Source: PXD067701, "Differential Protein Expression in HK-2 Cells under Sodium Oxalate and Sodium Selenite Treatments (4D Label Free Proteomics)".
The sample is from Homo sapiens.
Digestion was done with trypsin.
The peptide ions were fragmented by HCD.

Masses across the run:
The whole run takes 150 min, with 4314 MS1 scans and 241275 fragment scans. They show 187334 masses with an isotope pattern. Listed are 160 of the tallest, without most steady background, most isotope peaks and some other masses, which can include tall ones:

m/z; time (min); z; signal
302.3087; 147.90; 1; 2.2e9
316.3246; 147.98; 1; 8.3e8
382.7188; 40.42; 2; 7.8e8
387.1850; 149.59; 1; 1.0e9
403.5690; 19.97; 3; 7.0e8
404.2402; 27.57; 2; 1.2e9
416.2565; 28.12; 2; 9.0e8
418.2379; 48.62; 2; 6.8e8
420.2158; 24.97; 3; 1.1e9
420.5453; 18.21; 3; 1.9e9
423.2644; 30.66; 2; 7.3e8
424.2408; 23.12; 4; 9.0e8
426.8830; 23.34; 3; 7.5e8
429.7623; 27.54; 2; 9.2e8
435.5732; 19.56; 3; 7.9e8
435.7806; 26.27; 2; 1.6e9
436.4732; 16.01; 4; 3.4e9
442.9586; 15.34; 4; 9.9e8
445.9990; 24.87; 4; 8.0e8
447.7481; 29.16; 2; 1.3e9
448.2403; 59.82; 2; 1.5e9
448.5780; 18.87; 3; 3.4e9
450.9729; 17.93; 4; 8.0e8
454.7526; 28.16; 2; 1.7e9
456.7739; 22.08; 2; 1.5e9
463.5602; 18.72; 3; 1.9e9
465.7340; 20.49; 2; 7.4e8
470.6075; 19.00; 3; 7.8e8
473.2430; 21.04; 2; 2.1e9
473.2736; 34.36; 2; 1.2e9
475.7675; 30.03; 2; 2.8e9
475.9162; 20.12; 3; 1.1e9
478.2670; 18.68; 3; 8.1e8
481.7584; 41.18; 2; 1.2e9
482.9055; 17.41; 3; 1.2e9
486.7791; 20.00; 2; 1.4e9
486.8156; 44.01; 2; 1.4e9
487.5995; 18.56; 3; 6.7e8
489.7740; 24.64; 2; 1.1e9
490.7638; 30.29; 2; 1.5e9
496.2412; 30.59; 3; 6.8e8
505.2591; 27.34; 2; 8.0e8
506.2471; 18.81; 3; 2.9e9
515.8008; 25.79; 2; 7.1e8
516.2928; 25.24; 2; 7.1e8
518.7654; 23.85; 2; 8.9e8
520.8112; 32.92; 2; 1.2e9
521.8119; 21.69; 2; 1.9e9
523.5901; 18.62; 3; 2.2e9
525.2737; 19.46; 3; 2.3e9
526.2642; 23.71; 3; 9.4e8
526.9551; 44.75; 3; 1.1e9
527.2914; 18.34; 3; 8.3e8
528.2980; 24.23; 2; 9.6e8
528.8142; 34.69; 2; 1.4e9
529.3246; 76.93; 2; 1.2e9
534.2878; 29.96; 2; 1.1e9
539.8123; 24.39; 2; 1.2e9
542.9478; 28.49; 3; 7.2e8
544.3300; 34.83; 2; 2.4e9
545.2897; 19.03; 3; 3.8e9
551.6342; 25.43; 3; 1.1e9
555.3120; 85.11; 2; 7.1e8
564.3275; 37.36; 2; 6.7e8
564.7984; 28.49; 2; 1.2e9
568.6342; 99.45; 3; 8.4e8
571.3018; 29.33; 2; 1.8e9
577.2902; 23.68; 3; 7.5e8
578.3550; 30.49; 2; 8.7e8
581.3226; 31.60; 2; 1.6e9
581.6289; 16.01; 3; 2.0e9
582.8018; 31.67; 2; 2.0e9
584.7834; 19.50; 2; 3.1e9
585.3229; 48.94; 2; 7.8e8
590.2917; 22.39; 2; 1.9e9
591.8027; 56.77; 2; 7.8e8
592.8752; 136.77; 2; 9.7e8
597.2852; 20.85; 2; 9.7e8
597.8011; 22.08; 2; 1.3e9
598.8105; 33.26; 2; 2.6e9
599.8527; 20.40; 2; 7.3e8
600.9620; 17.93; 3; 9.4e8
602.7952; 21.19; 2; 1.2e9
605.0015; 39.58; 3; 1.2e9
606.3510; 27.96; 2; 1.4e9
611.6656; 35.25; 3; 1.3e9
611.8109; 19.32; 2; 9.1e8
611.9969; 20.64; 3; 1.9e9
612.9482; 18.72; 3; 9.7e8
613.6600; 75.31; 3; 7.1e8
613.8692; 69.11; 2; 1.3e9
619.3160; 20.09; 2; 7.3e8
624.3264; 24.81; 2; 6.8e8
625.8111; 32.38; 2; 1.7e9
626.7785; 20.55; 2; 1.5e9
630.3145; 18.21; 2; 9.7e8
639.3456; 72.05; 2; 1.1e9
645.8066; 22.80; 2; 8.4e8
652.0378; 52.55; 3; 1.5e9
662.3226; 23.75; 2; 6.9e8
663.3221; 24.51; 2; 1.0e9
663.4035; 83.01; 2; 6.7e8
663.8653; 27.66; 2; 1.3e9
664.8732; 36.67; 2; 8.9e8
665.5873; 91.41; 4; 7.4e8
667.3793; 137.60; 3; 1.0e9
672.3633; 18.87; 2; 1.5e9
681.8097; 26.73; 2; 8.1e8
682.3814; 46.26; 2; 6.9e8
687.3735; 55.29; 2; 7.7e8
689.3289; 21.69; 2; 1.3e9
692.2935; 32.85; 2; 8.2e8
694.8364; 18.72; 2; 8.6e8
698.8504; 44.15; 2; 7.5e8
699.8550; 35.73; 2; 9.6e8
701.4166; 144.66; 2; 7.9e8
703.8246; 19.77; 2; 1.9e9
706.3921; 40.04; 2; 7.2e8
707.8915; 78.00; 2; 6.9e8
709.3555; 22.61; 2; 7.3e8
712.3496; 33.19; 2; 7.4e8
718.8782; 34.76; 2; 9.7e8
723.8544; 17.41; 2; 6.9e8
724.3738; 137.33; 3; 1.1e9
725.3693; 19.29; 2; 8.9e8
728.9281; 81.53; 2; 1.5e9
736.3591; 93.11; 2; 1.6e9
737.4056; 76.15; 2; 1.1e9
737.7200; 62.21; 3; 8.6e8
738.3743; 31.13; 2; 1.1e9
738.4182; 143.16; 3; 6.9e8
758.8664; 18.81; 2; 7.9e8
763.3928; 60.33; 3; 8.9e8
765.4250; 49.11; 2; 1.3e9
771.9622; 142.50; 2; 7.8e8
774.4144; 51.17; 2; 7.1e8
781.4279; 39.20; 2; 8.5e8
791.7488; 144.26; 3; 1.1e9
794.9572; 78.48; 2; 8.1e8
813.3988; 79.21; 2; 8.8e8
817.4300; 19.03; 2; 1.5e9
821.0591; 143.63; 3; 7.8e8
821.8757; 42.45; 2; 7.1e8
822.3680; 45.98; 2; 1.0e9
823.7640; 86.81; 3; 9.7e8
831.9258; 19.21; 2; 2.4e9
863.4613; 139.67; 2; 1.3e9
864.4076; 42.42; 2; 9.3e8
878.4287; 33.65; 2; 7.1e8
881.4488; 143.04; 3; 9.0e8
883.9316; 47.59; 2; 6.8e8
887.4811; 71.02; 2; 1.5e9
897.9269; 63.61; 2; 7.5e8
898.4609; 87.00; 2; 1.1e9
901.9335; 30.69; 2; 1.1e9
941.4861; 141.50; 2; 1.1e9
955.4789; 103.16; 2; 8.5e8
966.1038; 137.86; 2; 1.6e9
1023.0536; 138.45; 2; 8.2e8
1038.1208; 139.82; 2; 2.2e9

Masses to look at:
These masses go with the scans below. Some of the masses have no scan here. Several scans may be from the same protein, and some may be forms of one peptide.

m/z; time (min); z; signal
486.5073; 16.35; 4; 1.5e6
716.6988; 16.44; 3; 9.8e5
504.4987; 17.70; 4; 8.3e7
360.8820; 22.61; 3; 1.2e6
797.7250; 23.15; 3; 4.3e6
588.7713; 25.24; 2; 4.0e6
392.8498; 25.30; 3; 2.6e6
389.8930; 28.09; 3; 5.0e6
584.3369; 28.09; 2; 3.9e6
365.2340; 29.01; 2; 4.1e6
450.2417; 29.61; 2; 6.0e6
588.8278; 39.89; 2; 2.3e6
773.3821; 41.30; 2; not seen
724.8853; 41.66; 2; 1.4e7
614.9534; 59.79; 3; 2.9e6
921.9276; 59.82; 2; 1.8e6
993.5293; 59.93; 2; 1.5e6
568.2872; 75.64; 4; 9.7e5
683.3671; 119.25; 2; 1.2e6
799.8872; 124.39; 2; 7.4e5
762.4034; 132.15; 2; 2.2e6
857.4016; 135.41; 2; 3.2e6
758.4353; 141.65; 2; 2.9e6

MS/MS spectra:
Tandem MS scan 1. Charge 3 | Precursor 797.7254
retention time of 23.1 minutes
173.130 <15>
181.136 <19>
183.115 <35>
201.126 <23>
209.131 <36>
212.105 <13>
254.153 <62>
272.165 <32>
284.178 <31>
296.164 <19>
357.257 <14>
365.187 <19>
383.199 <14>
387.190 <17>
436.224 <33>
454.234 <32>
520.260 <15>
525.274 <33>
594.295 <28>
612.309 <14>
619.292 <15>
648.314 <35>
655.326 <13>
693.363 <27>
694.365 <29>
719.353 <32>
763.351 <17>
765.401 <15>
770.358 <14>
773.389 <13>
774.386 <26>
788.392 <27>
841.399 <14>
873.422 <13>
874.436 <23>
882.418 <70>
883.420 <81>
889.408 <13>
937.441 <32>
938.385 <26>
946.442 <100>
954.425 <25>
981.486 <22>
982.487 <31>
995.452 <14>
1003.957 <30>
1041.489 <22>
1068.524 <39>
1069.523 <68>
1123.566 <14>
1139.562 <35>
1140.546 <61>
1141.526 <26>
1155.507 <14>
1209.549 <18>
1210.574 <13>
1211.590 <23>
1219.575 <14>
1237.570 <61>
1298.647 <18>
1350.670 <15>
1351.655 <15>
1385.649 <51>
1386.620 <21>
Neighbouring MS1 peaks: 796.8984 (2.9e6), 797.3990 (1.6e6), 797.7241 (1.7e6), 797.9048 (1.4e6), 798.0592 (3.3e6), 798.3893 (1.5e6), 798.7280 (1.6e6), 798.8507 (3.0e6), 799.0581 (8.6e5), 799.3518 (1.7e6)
Peak labels: no assignments
Putative peptide: unidentified

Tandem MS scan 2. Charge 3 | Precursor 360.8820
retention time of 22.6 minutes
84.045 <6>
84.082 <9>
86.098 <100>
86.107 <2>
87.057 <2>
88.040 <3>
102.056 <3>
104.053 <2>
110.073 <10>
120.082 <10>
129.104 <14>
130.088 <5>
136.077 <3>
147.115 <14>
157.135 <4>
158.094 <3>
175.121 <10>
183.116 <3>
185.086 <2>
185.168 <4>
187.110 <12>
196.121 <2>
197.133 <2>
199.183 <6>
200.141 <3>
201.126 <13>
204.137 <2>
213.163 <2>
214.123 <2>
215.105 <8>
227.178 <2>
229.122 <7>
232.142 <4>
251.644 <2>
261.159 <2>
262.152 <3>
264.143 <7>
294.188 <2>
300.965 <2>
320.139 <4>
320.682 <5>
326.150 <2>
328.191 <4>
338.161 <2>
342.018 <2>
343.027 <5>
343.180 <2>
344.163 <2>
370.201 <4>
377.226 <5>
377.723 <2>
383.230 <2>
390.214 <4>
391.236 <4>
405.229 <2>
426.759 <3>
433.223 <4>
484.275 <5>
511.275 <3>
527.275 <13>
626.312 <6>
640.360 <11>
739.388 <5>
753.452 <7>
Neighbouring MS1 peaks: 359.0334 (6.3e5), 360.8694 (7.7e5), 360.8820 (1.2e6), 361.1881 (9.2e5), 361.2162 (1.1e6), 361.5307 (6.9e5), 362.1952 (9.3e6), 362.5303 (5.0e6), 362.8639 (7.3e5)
Peak labels:
  86.098 immonium L/I
  201.126 a2
  527.275 y4
  187.110 internal DV-28
  640.360 y5
  175.121 y1
  110.073 immonium H
  215.105 internal DV
  264.143 y4^2+
  229.122 b2
  753.452 y6
  199.183 internal LL-28
  84.045 immonium Q-17
  320.682 y5^2+
  377.226 y6^2+
  484.275 y8^2+
  390.214 y3
  328.191 b3
  185.168 internal VL-28
  88.040 immonium D
  262.152 y2
  426.759 y7^2+
  158.094 y1-17
  213.163 internal VL
  227.178 internal LL
Putative peptide: IDVLLHQSR, probability 99%

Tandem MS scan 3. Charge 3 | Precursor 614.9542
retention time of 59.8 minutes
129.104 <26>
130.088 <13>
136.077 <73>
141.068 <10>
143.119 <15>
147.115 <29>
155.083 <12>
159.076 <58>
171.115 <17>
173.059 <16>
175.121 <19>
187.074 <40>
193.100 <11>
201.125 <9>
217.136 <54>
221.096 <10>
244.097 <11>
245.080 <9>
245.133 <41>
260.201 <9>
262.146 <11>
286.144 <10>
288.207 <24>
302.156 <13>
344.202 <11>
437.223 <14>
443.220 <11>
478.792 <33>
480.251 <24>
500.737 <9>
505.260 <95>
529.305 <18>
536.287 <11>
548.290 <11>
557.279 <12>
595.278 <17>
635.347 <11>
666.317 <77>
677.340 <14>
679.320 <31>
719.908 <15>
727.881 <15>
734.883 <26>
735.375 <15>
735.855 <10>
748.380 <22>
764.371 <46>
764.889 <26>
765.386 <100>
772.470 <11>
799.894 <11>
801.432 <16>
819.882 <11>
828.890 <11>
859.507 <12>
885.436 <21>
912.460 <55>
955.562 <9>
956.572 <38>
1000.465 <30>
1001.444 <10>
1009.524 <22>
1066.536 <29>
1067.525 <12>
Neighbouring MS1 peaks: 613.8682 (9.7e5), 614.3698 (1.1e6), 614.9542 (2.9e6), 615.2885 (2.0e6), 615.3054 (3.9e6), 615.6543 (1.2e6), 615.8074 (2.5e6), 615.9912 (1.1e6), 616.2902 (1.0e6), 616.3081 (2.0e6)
Peak labels:
  159.076 a2
  764.371 y13^2+
  187.074 b2
  679.320 y11^2+
  1000.465 y8
  288.207 y2
  748.380 y6
  885.436 y7
  175.121 y1
  677.340 y5
  437.223 internal IDHA
  557.279 y9^2+
  828.890 y14^2+
  548.290 y4
  443.220 y7^2+
  819.882 y14-18^2+
  735.855 y12^2+
  286.144 internal GLD
  500.737 y8^2+
Putative peptide: DAEGLDEIDHAEMELR, probability 99%
Further peaks fit a co-eluting peptide: YGPFVADFADK/2 at m/z 615.30, with y1 147.115, b2 221.096, y4 480.251, y5 595.278, y6 666.317, y7 765.386, y8 912.460, y10 1066.536

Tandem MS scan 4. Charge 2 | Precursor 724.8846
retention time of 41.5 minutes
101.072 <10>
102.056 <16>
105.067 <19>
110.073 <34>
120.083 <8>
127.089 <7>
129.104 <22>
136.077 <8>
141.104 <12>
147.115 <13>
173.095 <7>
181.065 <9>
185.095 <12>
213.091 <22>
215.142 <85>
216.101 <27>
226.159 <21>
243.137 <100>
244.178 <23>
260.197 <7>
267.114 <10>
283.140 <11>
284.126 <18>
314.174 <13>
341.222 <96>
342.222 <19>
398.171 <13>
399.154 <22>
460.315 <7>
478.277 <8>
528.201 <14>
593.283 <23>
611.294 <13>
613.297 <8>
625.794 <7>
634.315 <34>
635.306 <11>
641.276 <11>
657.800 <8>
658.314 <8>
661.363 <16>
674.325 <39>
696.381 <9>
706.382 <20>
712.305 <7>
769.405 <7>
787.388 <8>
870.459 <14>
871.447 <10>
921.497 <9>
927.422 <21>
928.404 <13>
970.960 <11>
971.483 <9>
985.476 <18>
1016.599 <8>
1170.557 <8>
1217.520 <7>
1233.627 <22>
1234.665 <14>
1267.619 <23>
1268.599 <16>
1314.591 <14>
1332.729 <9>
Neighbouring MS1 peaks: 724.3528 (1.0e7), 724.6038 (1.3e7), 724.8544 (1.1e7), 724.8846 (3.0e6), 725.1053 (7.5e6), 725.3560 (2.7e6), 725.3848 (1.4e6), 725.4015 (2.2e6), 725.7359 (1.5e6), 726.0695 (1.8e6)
Peak labels:
  216.101 b2
  1233.627 y11
  129.104 y1-18
  102.056 immonium E
  147.115 y1
  101.072 immonium Q
  1016.599 y9
  260.197 y2
  460.315 y4
Putative peptide: SQGC[+57.0215]SEQVLTVLK, probability 90%
Further peaks fit a co-eluting peptide: LEAPDADELPKGEFDPGQDTYQHPPK/4 at m/z 724.35, with b3 314.174, y4 478.277, y6 769.405, y8 985.476, y10 1170.557

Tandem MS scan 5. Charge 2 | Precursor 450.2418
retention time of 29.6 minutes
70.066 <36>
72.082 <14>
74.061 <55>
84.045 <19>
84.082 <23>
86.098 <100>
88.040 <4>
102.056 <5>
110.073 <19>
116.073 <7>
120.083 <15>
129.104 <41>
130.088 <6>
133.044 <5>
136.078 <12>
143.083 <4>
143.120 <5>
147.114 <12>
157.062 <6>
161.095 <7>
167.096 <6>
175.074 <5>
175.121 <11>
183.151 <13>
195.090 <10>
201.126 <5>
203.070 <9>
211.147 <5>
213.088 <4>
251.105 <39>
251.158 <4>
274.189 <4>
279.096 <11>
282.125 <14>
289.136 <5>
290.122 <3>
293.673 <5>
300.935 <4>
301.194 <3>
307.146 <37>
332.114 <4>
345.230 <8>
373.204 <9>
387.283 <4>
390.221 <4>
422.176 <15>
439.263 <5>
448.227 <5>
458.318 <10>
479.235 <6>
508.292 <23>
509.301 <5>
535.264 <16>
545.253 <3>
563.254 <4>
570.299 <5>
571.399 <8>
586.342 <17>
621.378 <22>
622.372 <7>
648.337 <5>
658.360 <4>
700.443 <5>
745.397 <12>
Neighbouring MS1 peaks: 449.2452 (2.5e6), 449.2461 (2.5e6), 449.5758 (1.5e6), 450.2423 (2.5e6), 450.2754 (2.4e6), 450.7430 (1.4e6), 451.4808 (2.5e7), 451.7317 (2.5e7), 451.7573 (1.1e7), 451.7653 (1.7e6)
Peak labels:
  86.098 immonium L/I
  251.105 a2
  508.292 y4
  621.378 y5
  72.082 immonium V
  136.078 immonium Y
  175.121 y1
  279.096 b2
  345.230 y3
  88.040 a1
  274.189 y2
Putative peptide: DYLYAVR, probability 65%

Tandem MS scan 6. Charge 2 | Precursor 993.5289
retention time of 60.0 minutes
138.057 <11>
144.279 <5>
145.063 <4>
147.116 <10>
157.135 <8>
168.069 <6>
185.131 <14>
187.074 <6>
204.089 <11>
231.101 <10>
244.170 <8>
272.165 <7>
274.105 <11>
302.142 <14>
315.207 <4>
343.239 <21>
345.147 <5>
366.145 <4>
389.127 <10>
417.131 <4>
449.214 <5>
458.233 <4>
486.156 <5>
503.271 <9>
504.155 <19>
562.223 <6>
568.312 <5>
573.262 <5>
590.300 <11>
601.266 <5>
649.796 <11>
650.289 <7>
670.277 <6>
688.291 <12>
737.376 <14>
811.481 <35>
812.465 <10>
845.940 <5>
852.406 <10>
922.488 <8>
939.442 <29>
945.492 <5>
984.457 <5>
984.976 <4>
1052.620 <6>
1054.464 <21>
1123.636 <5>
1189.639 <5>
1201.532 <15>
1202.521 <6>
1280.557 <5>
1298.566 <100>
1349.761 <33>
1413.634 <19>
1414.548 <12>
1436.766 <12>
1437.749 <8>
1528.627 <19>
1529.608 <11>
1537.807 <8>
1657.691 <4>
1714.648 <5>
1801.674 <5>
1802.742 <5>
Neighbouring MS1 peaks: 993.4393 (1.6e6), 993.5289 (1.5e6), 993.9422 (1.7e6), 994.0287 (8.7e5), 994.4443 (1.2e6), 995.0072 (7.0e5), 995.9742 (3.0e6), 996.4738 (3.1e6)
Peak labels:
  811.481 y9
  1349.761 y14
  302.142 b3
  1436.766 y15
  147.116 y1
  231.101 b2
  1537.807 y16
  244.170 y2
  1052.620 y11
  449.214 b4
  1123.636 y12
  315.207 y3
Putative peptide: TEAFTSPEALQPGGTALAPK, probability 90%

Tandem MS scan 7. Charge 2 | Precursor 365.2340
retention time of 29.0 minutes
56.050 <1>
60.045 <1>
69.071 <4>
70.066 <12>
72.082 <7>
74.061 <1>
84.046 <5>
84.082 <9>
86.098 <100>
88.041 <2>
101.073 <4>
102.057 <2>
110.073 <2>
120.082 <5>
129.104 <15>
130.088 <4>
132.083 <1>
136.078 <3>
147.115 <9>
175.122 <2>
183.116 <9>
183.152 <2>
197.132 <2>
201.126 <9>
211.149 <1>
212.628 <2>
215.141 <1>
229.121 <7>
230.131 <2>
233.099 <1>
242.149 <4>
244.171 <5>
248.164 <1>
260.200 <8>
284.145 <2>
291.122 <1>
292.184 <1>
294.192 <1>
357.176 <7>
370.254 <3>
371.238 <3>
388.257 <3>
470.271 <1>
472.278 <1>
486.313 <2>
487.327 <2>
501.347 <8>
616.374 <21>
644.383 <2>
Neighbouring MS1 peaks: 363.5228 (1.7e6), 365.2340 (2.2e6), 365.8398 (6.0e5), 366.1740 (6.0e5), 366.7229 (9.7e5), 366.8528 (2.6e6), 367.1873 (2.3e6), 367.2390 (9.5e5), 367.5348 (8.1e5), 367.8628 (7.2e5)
Peak labels: no assignments
Putative peptide: unassigned

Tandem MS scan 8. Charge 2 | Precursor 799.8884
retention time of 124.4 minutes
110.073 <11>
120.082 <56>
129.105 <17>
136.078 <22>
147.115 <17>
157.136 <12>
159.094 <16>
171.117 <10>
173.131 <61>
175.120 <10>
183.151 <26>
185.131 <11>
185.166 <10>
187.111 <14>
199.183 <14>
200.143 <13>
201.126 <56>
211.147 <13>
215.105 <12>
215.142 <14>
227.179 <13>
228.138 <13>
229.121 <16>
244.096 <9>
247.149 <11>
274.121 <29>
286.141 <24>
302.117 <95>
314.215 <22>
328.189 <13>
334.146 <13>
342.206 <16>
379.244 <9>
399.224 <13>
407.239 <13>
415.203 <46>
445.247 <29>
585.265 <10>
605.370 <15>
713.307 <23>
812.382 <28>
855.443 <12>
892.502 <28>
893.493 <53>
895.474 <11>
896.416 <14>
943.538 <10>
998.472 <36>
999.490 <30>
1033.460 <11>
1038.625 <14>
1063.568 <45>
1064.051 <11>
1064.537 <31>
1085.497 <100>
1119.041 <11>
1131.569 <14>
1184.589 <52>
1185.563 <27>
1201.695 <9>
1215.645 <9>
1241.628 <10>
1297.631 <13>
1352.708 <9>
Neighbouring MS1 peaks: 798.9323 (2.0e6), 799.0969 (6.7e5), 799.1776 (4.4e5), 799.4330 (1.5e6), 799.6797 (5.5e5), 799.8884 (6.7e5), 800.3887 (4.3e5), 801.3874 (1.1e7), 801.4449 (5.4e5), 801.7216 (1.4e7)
Peak labels:
  1085.497 y8
  302.117 b2
  415.203 b3
  998.472 y7
  274.121 a2
  812.382 y6
  713.307 y5
  136.078 immonium Y
  159.094 immonium W
  1297.631 y10
  175.120 y1
Putative peptide: DWLVSWVQSYC[+57.0215]R, probability 99%

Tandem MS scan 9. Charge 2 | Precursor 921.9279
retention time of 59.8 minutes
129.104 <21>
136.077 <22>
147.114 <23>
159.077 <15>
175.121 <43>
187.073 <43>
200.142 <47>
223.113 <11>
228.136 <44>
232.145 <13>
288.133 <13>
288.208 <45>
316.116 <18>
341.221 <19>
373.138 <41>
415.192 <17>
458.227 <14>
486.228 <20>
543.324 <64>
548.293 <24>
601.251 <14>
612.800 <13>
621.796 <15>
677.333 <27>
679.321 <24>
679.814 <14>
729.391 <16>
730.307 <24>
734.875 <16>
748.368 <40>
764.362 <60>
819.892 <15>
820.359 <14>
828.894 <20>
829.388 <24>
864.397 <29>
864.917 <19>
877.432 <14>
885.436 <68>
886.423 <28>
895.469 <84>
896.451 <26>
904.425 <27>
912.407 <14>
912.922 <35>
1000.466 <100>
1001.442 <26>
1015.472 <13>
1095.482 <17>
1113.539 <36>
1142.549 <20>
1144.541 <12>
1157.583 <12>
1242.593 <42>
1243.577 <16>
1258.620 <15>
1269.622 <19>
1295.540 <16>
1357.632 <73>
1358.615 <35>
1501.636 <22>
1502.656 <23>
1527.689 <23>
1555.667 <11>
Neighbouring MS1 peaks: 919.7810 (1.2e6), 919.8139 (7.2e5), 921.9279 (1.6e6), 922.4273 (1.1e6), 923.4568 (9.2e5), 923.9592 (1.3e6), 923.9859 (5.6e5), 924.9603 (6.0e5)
Same neutral mass as scan 3, in a different charge state and at about the same time. Recurring here: scan 3's y4, y5, y6, y7, y8, y11^2+, y13^2+ and y14^2+.
Peak labels:
  1000.466 y8
  1357.632 y11
  885.436 y7
  764.362 y13^2+
  288.208 y2
  175.121 y1
  187.073 b2
  1242.593 y10
  373.138 b4
  748.368 y6
  1113.539 y9
  912.922 parent-18^2+
  864.397 y15^2+
  677.333 y5
  829.388 y14^2+ iso1
  548.293 y4
  679.321 y11^2+
  730.307 b7
  1527.689 y13
  486.228 b5
  828.894 y14^2+
  316.116 b3
  1095.482 b10
  1295.540 b12
  819.892 y14-18^2+
  621.796 y10^2+
  159.077 a2
  820.359 y14-17^2+
  601.251 b6
  458.227 a5
  612.800 y10-18^2+
Putative peptide: DAEGLDEIDHAEMELR, probability 99%

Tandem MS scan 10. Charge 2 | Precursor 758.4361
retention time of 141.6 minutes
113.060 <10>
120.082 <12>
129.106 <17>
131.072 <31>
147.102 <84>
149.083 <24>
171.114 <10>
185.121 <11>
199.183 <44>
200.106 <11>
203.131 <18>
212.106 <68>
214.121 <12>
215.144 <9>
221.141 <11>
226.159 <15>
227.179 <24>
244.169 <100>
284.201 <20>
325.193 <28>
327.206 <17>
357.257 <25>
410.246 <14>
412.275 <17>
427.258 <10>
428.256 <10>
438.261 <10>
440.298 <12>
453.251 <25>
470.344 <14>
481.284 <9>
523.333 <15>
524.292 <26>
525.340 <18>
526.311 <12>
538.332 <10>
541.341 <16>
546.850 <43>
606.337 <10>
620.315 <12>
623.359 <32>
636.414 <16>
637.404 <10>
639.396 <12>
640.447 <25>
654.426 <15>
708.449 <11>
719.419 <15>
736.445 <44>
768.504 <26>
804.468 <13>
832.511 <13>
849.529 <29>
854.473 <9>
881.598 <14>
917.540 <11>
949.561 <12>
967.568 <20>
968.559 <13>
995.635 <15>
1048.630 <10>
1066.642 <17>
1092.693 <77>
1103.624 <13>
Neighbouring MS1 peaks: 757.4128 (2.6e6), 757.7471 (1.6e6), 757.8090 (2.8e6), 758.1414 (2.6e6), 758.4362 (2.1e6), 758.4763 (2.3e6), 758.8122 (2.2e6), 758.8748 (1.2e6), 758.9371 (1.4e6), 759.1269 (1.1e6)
Peak labels:
  284.201 b3
  1103.624 y9
  917.540 y8
  171.114 b2
Putative peptide: GLIEWLENTVTLK, probability 40%

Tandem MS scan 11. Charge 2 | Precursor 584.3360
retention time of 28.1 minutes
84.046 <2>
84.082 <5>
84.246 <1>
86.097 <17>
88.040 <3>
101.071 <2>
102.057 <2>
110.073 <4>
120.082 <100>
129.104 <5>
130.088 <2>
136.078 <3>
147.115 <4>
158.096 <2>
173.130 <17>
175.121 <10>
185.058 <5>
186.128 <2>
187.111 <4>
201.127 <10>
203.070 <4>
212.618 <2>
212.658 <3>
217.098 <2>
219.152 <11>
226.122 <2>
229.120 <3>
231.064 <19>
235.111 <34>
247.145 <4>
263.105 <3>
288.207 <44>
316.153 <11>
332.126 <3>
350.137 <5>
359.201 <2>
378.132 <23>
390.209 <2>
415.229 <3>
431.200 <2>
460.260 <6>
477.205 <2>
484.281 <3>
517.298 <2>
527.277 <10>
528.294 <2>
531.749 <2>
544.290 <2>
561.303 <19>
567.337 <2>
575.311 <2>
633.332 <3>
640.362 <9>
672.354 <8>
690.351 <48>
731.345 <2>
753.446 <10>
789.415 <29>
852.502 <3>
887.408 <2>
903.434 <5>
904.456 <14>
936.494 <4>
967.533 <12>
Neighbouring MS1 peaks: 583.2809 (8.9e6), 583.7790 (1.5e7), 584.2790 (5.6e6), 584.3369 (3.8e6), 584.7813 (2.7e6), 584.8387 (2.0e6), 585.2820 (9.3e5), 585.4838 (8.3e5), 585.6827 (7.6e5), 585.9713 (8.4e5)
Compared with scan 2, the neutral mass is about 87.03 Da heavier. The peaks in common include that scan's y1, y3, y4, y5, y6 and y8^2+. Shifted by that mass: scan 2's b2 to 316.153 (b3 here), b3 to 415.229 (b4 here).
Peak labels:
  173.130 a2
  86.097 immonium L/I
  967.533 y8
  316.153 b3
  527.277 y4
  753.446 y6
  175.121 y1
  201.127 b2
  640.362 y5
  110.073 immonium H
  415.229 b4
  484.281 y8^2+
  88.040 immonium D
  852.502 y7
  390.209 y3
  575.311 parent-18^2+
  101.071 immonium Q
  84.046 immonium Q-17
  158.096 y1-17
  528.294 b5
Putative peptide: SIDVLLHQSR, probability 99%

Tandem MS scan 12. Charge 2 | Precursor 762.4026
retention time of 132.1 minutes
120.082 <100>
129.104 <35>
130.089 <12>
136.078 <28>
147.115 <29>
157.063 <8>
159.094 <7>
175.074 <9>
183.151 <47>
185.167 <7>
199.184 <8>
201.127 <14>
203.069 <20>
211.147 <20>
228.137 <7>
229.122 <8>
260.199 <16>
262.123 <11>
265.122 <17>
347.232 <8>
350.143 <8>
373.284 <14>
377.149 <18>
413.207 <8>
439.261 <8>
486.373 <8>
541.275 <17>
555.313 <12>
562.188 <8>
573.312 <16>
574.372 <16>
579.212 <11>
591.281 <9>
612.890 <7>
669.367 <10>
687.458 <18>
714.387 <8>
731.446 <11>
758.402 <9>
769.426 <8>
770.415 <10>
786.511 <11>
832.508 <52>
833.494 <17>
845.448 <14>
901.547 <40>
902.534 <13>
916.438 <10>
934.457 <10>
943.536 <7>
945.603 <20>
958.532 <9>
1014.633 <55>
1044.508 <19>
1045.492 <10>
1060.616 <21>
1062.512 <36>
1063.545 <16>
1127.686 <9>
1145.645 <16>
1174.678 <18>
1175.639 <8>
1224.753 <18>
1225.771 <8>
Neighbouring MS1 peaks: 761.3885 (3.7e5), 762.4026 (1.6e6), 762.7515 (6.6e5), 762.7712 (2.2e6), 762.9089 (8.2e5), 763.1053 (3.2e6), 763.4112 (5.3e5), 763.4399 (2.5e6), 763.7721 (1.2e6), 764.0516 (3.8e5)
Peak labels:
  120.082 immonium F
  832.508 y7
  129.104 y1-18
  147.115 y1
  1060.616 y9
  203.069 b2
  945.603 y8
  377.149 internal DFN
  1174.678 y10
  260.199 y2
  373.284 y3
  130.089 y1-17
  579.212 b5
  731.446 y6
  175.074 a2
  350.143 b3
  486.373 y4
  562.188 b5-17
Putative peptide: SDFNDITNMLLLK, probability 99%

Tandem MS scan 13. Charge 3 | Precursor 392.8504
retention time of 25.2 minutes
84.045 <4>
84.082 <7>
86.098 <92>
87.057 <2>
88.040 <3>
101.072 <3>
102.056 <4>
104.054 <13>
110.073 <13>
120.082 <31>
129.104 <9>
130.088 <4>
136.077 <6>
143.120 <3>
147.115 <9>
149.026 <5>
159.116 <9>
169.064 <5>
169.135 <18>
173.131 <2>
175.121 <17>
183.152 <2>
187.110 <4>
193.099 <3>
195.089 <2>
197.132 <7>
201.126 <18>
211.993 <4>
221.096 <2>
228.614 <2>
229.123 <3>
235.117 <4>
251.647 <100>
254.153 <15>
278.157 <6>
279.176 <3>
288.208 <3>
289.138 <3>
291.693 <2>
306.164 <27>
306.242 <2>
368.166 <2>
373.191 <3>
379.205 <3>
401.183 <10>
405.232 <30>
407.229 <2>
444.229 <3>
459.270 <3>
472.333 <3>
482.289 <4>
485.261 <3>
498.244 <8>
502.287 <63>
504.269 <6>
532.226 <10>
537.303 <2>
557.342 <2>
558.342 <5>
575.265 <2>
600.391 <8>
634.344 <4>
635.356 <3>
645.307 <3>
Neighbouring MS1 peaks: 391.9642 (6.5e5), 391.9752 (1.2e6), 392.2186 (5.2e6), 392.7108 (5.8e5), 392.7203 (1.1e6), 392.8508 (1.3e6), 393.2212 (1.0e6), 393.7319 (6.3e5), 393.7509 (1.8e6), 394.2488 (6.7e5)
Peak labels:
  120.082 immonium F
  104.054 immonium M
  532.226 b4
  401.183 b3
  147.115 y1
  129.104 y1-18
  498.244 y4
  84.082 immonium K-17
  136.077 immonium Y
  278.157 y2
  84.045 immonium E-18
  102.056 immonium E
  130.088 y1-17
  88.040 a1
  373.191 a3
Putative peptide: DREMFGYMK, probability 99%

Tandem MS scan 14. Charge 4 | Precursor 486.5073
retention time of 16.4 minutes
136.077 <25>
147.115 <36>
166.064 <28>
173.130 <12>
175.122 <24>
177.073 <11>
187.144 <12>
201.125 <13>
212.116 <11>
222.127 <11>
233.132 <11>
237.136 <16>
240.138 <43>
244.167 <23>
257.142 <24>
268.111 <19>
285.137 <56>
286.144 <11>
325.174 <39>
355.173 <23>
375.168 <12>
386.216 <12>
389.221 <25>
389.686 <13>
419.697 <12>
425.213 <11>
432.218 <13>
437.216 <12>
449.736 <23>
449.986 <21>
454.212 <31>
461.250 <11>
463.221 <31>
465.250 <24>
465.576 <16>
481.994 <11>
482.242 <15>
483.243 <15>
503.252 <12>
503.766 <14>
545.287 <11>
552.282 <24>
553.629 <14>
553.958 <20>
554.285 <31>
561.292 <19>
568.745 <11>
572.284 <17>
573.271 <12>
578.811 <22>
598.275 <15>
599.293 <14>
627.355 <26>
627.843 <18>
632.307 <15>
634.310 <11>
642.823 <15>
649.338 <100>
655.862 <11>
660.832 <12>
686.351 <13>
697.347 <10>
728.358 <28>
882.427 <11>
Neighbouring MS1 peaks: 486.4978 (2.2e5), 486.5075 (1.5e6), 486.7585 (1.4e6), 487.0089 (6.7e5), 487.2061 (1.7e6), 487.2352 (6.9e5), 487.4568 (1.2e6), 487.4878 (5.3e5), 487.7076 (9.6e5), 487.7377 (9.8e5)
Peak labels:
  649.338 y5
  285.137 b2
  325.174 y5^2+
  147.115 y1
  454.212 b8-18^2+
  554.285 b5-18
  463.221 b8^2+
  389.221 y3
  136.077 immonium Y
  257.142 a2
  552.282 y4
  449.736 y15^4+
  355.173 b6^2+
  449.986 y15^4+ iso1
  553.958 y14^3+ iso1
  572.284 b5
  482.242 parent-17^4+
  632.307 y5-17
  553.629 y14^3+
  686.351 y11^2+
  201.125 internal SL
  432.218 b11^3+
  375.168 internal PYN
  419.697 b7^2+
  173.130 internal SL-28
  481.994 parent-18^4+
Putative peptide: FHSSLHESIQKPYNQK, probability 99%

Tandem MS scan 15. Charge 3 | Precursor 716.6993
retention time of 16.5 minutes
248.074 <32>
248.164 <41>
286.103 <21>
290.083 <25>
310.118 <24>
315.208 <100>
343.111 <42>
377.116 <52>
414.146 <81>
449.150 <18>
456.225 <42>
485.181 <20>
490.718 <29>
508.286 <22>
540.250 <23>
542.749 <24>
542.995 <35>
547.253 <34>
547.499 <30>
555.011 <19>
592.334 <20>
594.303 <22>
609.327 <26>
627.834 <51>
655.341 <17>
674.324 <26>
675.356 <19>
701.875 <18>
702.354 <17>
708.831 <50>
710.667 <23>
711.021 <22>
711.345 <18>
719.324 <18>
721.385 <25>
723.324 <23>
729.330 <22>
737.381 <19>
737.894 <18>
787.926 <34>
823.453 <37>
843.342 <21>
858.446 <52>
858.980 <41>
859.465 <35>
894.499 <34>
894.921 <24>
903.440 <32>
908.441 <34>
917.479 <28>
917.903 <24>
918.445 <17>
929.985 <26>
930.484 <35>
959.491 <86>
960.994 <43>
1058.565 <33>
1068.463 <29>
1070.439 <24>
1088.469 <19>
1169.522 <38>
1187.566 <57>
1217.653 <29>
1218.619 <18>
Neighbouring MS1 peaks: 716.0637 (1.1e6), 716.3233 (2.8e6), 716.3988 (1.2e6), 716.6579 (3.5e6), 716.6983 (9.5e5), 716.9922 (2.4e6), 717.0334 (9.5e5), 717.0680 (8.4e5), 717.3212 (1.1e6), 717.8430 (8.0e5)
Peak labels:
  315.208 y3
  414.146 b4-18
  343.111 b3-18
  823.453 y17^2+
  930.484 y20^2+ iso1
  908.441 b19-18^2+
  787.926 y16^2+
  1217.653 y12
  609.327 y12^2+
  929.985 y20^2+
  290.083 b2
  711.021 parent-17^3+
  485.181 b5-18
  737.381 y15^2+
  701.875 y14^2+
  655.341 y7
Putative peptide: EC[+57.0215]AAAATAGKPPRPDGPADPAK, probability 90%

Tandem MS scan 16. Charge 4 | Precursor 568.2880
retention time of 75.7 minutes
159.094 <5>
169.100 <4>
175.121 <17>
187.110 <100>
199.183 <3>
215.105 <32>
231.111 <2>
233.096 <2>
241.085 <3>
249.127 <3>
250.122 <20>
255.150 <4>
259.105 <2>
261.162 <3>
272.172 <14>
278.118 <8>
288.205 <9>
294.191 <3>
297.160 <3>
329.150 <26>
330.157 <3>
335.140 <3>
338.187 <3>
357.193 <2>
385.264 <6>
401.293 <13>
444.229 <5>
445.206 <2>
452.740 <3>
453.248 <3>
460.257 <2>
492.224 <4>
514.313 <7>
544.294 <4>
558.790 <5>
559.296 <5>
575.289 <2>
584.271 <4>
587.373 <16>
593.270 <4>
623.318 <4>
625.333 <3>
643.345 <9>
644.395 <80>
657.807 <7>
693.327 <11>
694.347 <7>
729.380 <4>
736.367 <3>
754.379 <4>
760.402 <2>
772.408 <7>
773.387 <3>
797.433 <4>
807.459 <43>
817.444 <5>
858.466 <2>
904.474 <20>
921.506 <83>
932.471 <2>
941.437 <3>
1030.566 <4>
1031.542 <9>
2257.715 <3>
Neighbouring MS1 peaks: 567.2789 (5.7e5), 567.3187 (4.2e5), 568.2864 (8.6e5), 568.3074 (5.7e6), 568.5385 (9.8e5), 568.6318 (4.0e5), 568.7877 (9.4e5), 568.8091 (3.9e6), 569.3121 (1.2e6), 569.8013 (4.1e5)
Peak labels:
  175.121 y1
  272.172 y2
  693.327 b12^2+
  643.345 y5
  657.807 b11^2+
  385.264 y3
  255.150 y2-17
  584.271 b10^2+
  754.379 y6-18
  338.187 b3
  941.437 b8
  625.333 y5-18
Putative peptide: SIHSFMTHPEFAIEEELPR, probability 90%
Further peaks fit a co-eluting peptide: DVNYGWIIR/2 at m/z 568.31, with b2 215.105, y2 288.205, b3 329.150, y3 401.293, y4 587.373, y5 644.395, y6 807.459, y7 921.506

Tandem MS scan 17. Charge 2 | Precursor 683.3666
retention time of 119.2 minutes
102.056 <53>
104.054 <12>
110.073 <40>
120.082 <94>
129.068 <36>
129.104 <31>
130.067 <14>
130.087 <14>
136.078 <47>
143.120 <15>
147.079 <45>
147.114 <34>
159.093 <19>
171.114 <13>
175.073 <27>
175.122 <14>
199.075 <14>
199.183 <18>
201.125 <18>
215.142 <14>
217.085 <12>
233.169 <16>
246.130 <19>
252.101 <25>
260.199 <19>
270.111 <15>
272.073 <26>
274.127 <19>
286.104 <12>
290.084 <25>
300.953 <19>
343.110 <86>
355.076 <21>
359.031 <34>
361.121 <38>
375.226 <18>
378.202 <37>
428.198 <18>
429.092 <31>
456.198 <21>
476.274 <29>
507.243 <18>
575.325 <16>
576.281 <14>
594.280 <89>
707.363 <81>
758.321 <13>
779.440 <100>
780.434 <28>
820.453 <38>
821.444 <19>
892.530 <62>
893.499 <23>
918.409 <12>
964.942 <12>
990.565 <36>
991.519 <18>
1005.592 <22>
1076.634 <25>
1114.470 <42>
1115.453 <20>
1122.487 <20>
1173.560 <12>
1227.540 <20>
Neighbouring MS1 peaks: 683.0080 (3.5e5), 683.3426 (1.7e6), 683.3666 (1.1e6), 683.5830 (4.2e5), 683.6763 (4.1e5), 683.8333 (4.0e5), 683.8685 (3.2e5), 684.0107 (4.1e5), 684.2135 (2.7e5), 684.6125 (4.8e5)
Peak labels:
  779.440 y7
  120.082 immonium F
  343.110 b3-18
  892.530 y8
  102.056 a1
  361.121 b3
  147.114 y1
  129.104 y1-18
  476.274 y4
  272.073 b2-18
  1076.634 y10
  290.084 b2
  1005.592 y9
  456.198 b4-18
  260.199 y2
  375.226 y3
  130.087 y1-17
Putative peptide: EC[+57.0215]ALLGFVTDLK, probability 99%

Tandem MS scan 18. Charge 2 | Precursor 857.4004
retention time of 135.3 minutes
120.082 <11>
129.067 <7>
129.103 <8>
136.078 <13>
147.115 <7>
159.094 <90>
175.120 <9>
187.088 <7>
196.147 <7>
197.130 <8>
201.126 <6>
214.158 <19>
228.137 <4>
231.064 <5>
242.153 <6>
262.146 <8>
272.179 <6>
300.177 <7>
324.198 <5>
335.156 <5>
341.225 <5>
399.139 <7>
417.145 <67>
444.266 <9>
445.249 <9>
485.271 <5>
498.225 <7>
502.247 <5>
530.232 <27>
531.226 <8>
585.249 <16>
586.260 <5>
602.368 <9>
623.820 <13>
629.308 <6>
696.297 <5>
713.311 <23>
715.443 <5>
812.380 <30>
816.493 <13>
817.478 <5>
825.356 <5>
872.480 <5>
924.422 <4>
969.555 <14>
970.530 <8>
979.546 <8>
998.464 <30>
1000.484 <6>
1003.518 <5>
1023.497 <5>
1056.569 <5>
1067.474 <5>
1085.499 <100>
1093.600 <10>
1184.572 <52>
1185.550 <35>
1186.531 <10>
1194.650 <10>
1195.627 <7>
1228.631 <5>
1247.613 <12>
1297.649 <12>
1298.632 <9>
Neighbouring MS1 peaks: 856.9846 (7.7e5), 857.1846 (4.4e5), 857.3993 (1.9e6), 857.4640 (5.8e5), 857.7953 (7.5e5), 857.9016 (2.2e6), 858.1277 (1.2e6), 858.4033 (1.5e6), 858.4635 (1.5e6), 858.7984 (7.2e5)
Relative to scan 8, this peptide measures about 115.02 Da heavier. The peaks in common include scan 8's y1, y5, y6, y7, y8 and y10. Shifted by that mass: that scan's b2 to 417.145 (b3 here), b3 to 530.232 (b4 here).
Peak labels:
  1085.499 y8
  159.094 immonium W
  417.145 b3
  1184.572 y9
  812.380 y6
  998.464 y7
  530.232 b4
  713.311 y5
  585.249 y4
  136.078 immonium Y
  1297.649 y10
  175.120 y1
  498.225 y3
  399.139 b3-18
  629.308 b5
  335.156 y2
  696.297 y5-17
  1067.474 y8-18
  231.064 b2
  228.137 internal VQ
Putative peptide: DDWLVSWVQSYC[+57.0215]R, probability 99%

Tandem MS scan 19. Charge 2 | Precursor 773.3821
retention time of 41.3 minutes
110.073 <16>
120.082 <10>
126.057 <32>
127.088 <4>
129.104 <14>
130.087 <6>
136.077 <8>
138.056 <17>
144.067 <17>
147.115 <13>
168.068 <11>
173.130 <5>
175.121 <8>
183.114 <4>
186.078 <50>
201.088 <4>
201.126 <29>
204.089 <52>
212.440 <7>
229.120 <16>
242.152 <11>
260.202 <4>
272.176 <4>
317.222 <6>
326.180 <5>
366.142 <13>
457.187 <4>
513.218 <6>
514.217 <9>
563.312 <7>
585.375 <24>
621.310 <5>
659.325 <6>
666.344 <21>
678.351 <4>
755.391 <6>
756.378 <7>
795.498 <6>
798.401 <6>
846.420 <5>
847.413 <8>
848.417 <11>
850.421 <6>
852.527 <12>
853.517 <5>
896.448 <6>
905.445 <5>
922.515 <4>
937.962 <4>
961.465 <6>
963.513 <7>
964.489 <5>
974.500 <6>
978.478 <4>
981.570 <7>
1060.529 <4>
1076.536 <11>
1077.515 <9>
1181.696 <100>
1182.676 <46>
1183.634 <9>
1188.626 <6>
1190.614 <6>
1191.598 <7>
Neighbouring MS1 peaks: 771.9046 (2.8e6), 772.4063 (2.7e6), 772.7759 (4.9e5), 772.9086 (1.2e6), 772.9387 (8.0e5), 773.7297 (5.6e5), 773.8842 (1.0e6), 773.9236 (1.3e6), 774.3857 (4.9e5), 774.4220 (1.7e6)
Peak labels:
  201.126 a2
  229.120 b2
  110.073 immonium H
  129.104 y1-18
  147.115 y1
  120.082 immonium F
  136.077 immonium Y
  659.325 y10^2+
  798.401 y6
  130.087 y1-17
  961.465 y7
Putative peptide: DILQDYTHEFHK, probability 90%

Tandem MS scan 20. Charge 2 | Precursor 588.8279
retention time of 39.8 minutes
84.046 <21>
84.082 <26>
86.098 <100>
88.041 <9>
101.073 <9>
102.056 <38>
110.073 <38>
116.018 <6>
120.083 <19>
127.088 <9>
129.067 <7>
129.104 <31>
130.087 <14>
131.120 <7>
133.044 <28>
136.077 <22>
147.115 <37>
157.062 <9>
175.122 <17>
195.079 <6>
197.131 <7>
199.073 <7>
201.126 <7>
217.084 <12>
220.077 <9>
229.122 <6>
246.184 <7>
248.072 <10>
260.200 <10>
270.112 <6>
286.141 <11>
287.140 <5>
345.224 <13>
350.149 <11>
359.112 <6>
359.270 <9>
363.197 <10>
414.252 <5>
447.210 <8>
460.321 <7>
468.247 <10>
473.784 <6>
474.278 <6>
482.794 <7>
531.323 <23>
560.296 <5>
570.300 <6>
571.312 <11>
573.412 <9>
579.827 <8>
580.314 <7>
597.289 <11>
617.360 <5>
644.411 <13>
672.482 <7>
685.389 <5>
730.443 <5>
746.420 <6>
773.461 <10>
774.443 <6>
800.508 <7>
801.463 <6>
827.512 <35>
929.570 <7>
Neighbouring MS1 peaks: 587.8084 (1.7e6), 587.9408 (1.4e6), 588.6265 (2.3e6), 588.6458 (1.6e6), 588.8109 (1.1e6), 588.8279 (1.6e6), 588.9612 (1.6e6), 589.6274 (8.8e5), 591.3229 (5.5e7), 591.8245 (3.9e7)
Relative to scan 4, the neutral mass is about 272.11 Da lighter. Recurring here: scan 4's y1, y2 and y4.
Peak labels:
  86.098 immonium L/I
  102.056 immonium E
  147.115 y1
  129.104 y1-18
  133.044 a1
  84.082 immonium K-17
  84.046 immonium E-18
  130.087 y1-17
  248.072 b2
  260.200 y2
  101.073 immonium Q
  359.270 y3
  573.412 y5
  220.077 a2
  579.827 parent-18^2+
  672.482 y6
  460.321 y4
  580.314 parent-17^2+
  929.570 y8
  359.112 b3-18
Putative peptide: C[+57.0215]SEQVLTVLK, probability 80%

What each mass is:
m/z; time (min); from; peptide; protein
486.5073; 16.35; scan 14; FHSSLHESIQKPYNQK; ATP2B4
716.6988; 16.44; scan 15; EC[+57.0215]AAAATAGKPPRPDGPADPAK; RAI1
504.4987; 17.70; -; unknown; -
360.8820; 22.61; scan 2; IDVLLHQSR; PRKDC
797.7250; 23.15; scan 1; unknown; -
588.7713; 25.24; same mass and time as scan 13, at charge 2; DREMFGYMK; NDUFC2 (or a close relative)
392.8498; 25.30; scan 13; DREMFGYMK; NDUFC2 (or a close relative)
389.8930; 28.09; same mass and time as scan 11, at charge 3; SIDVLLHQSR; PRKDC
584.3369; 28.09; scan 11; SIDVLLHQSR; PRKDC
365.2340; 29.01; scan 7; unknown; -
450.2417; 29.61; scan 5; DYLYAVR (uncertain); NDUFC2 (or a close relative), if the peptide is right
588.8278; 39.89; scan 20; C[+57.0215]SEQVLTVLK (uncertain); PRKDC, if the peptide is right
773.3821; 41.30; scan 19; DILQDYTHEFHK; GOSR1
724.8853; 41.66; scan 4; SQGC[+57.0215]SEQVLTVLK; PRKDC
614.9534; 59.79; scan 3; DAEGLDEIDHAEMELR; ATP2B4
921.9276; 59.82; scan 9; DAEGLDEIDHAEMELR; ATP2B4
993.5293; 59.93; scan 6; TEAFTSPEALQPGGTALAPK; RAI1
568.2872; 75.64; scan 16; SIHSFMTHPEFAIEEELPR; ATP2B4
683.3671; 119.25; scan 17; EC[+57.0215]ALLGFVTDLK; ATP2B4
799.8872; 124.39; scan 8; DWLVSWVQSYC[+57.0215]R; PRKDC
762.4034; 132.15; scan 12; SDFNDITNMLLLK; PRKDC
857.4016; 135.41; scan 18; DDWLVSWVQSYC[+57.0215]R; PRKDC
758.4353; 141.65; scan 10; GLIEWLENTVTLK (only a guess); PRKDC, if the peptide is right

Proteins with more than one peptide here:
- Scans 2, 4, 8, 11, 12 and 18: 6 peptides of DNA-dependent protein kinase catalytic subunit (PRKDC, P78527). These scans cover residues 3116-3125, 3270-3282, 3290-3302 and 3657-3669 of its 4128 residues. Scans 10 and 20 may belong here too.
- Scans 3, 9, 14, 16 and 17: 4 peptides of Plasma membrane calcium-transporting ATPase 4 (ATP2B4, P23634). These scans cover residues 536-547, 1072-1087 and 1146-1180 of its 1241 residues.
- Scans 6 and 15: 2 peptides of Retinoic acid-induced protein 1 (RAI1, Q7Z5J4). These scans cover residues 1426-1445 and 1744-1765 of its 1906 residues.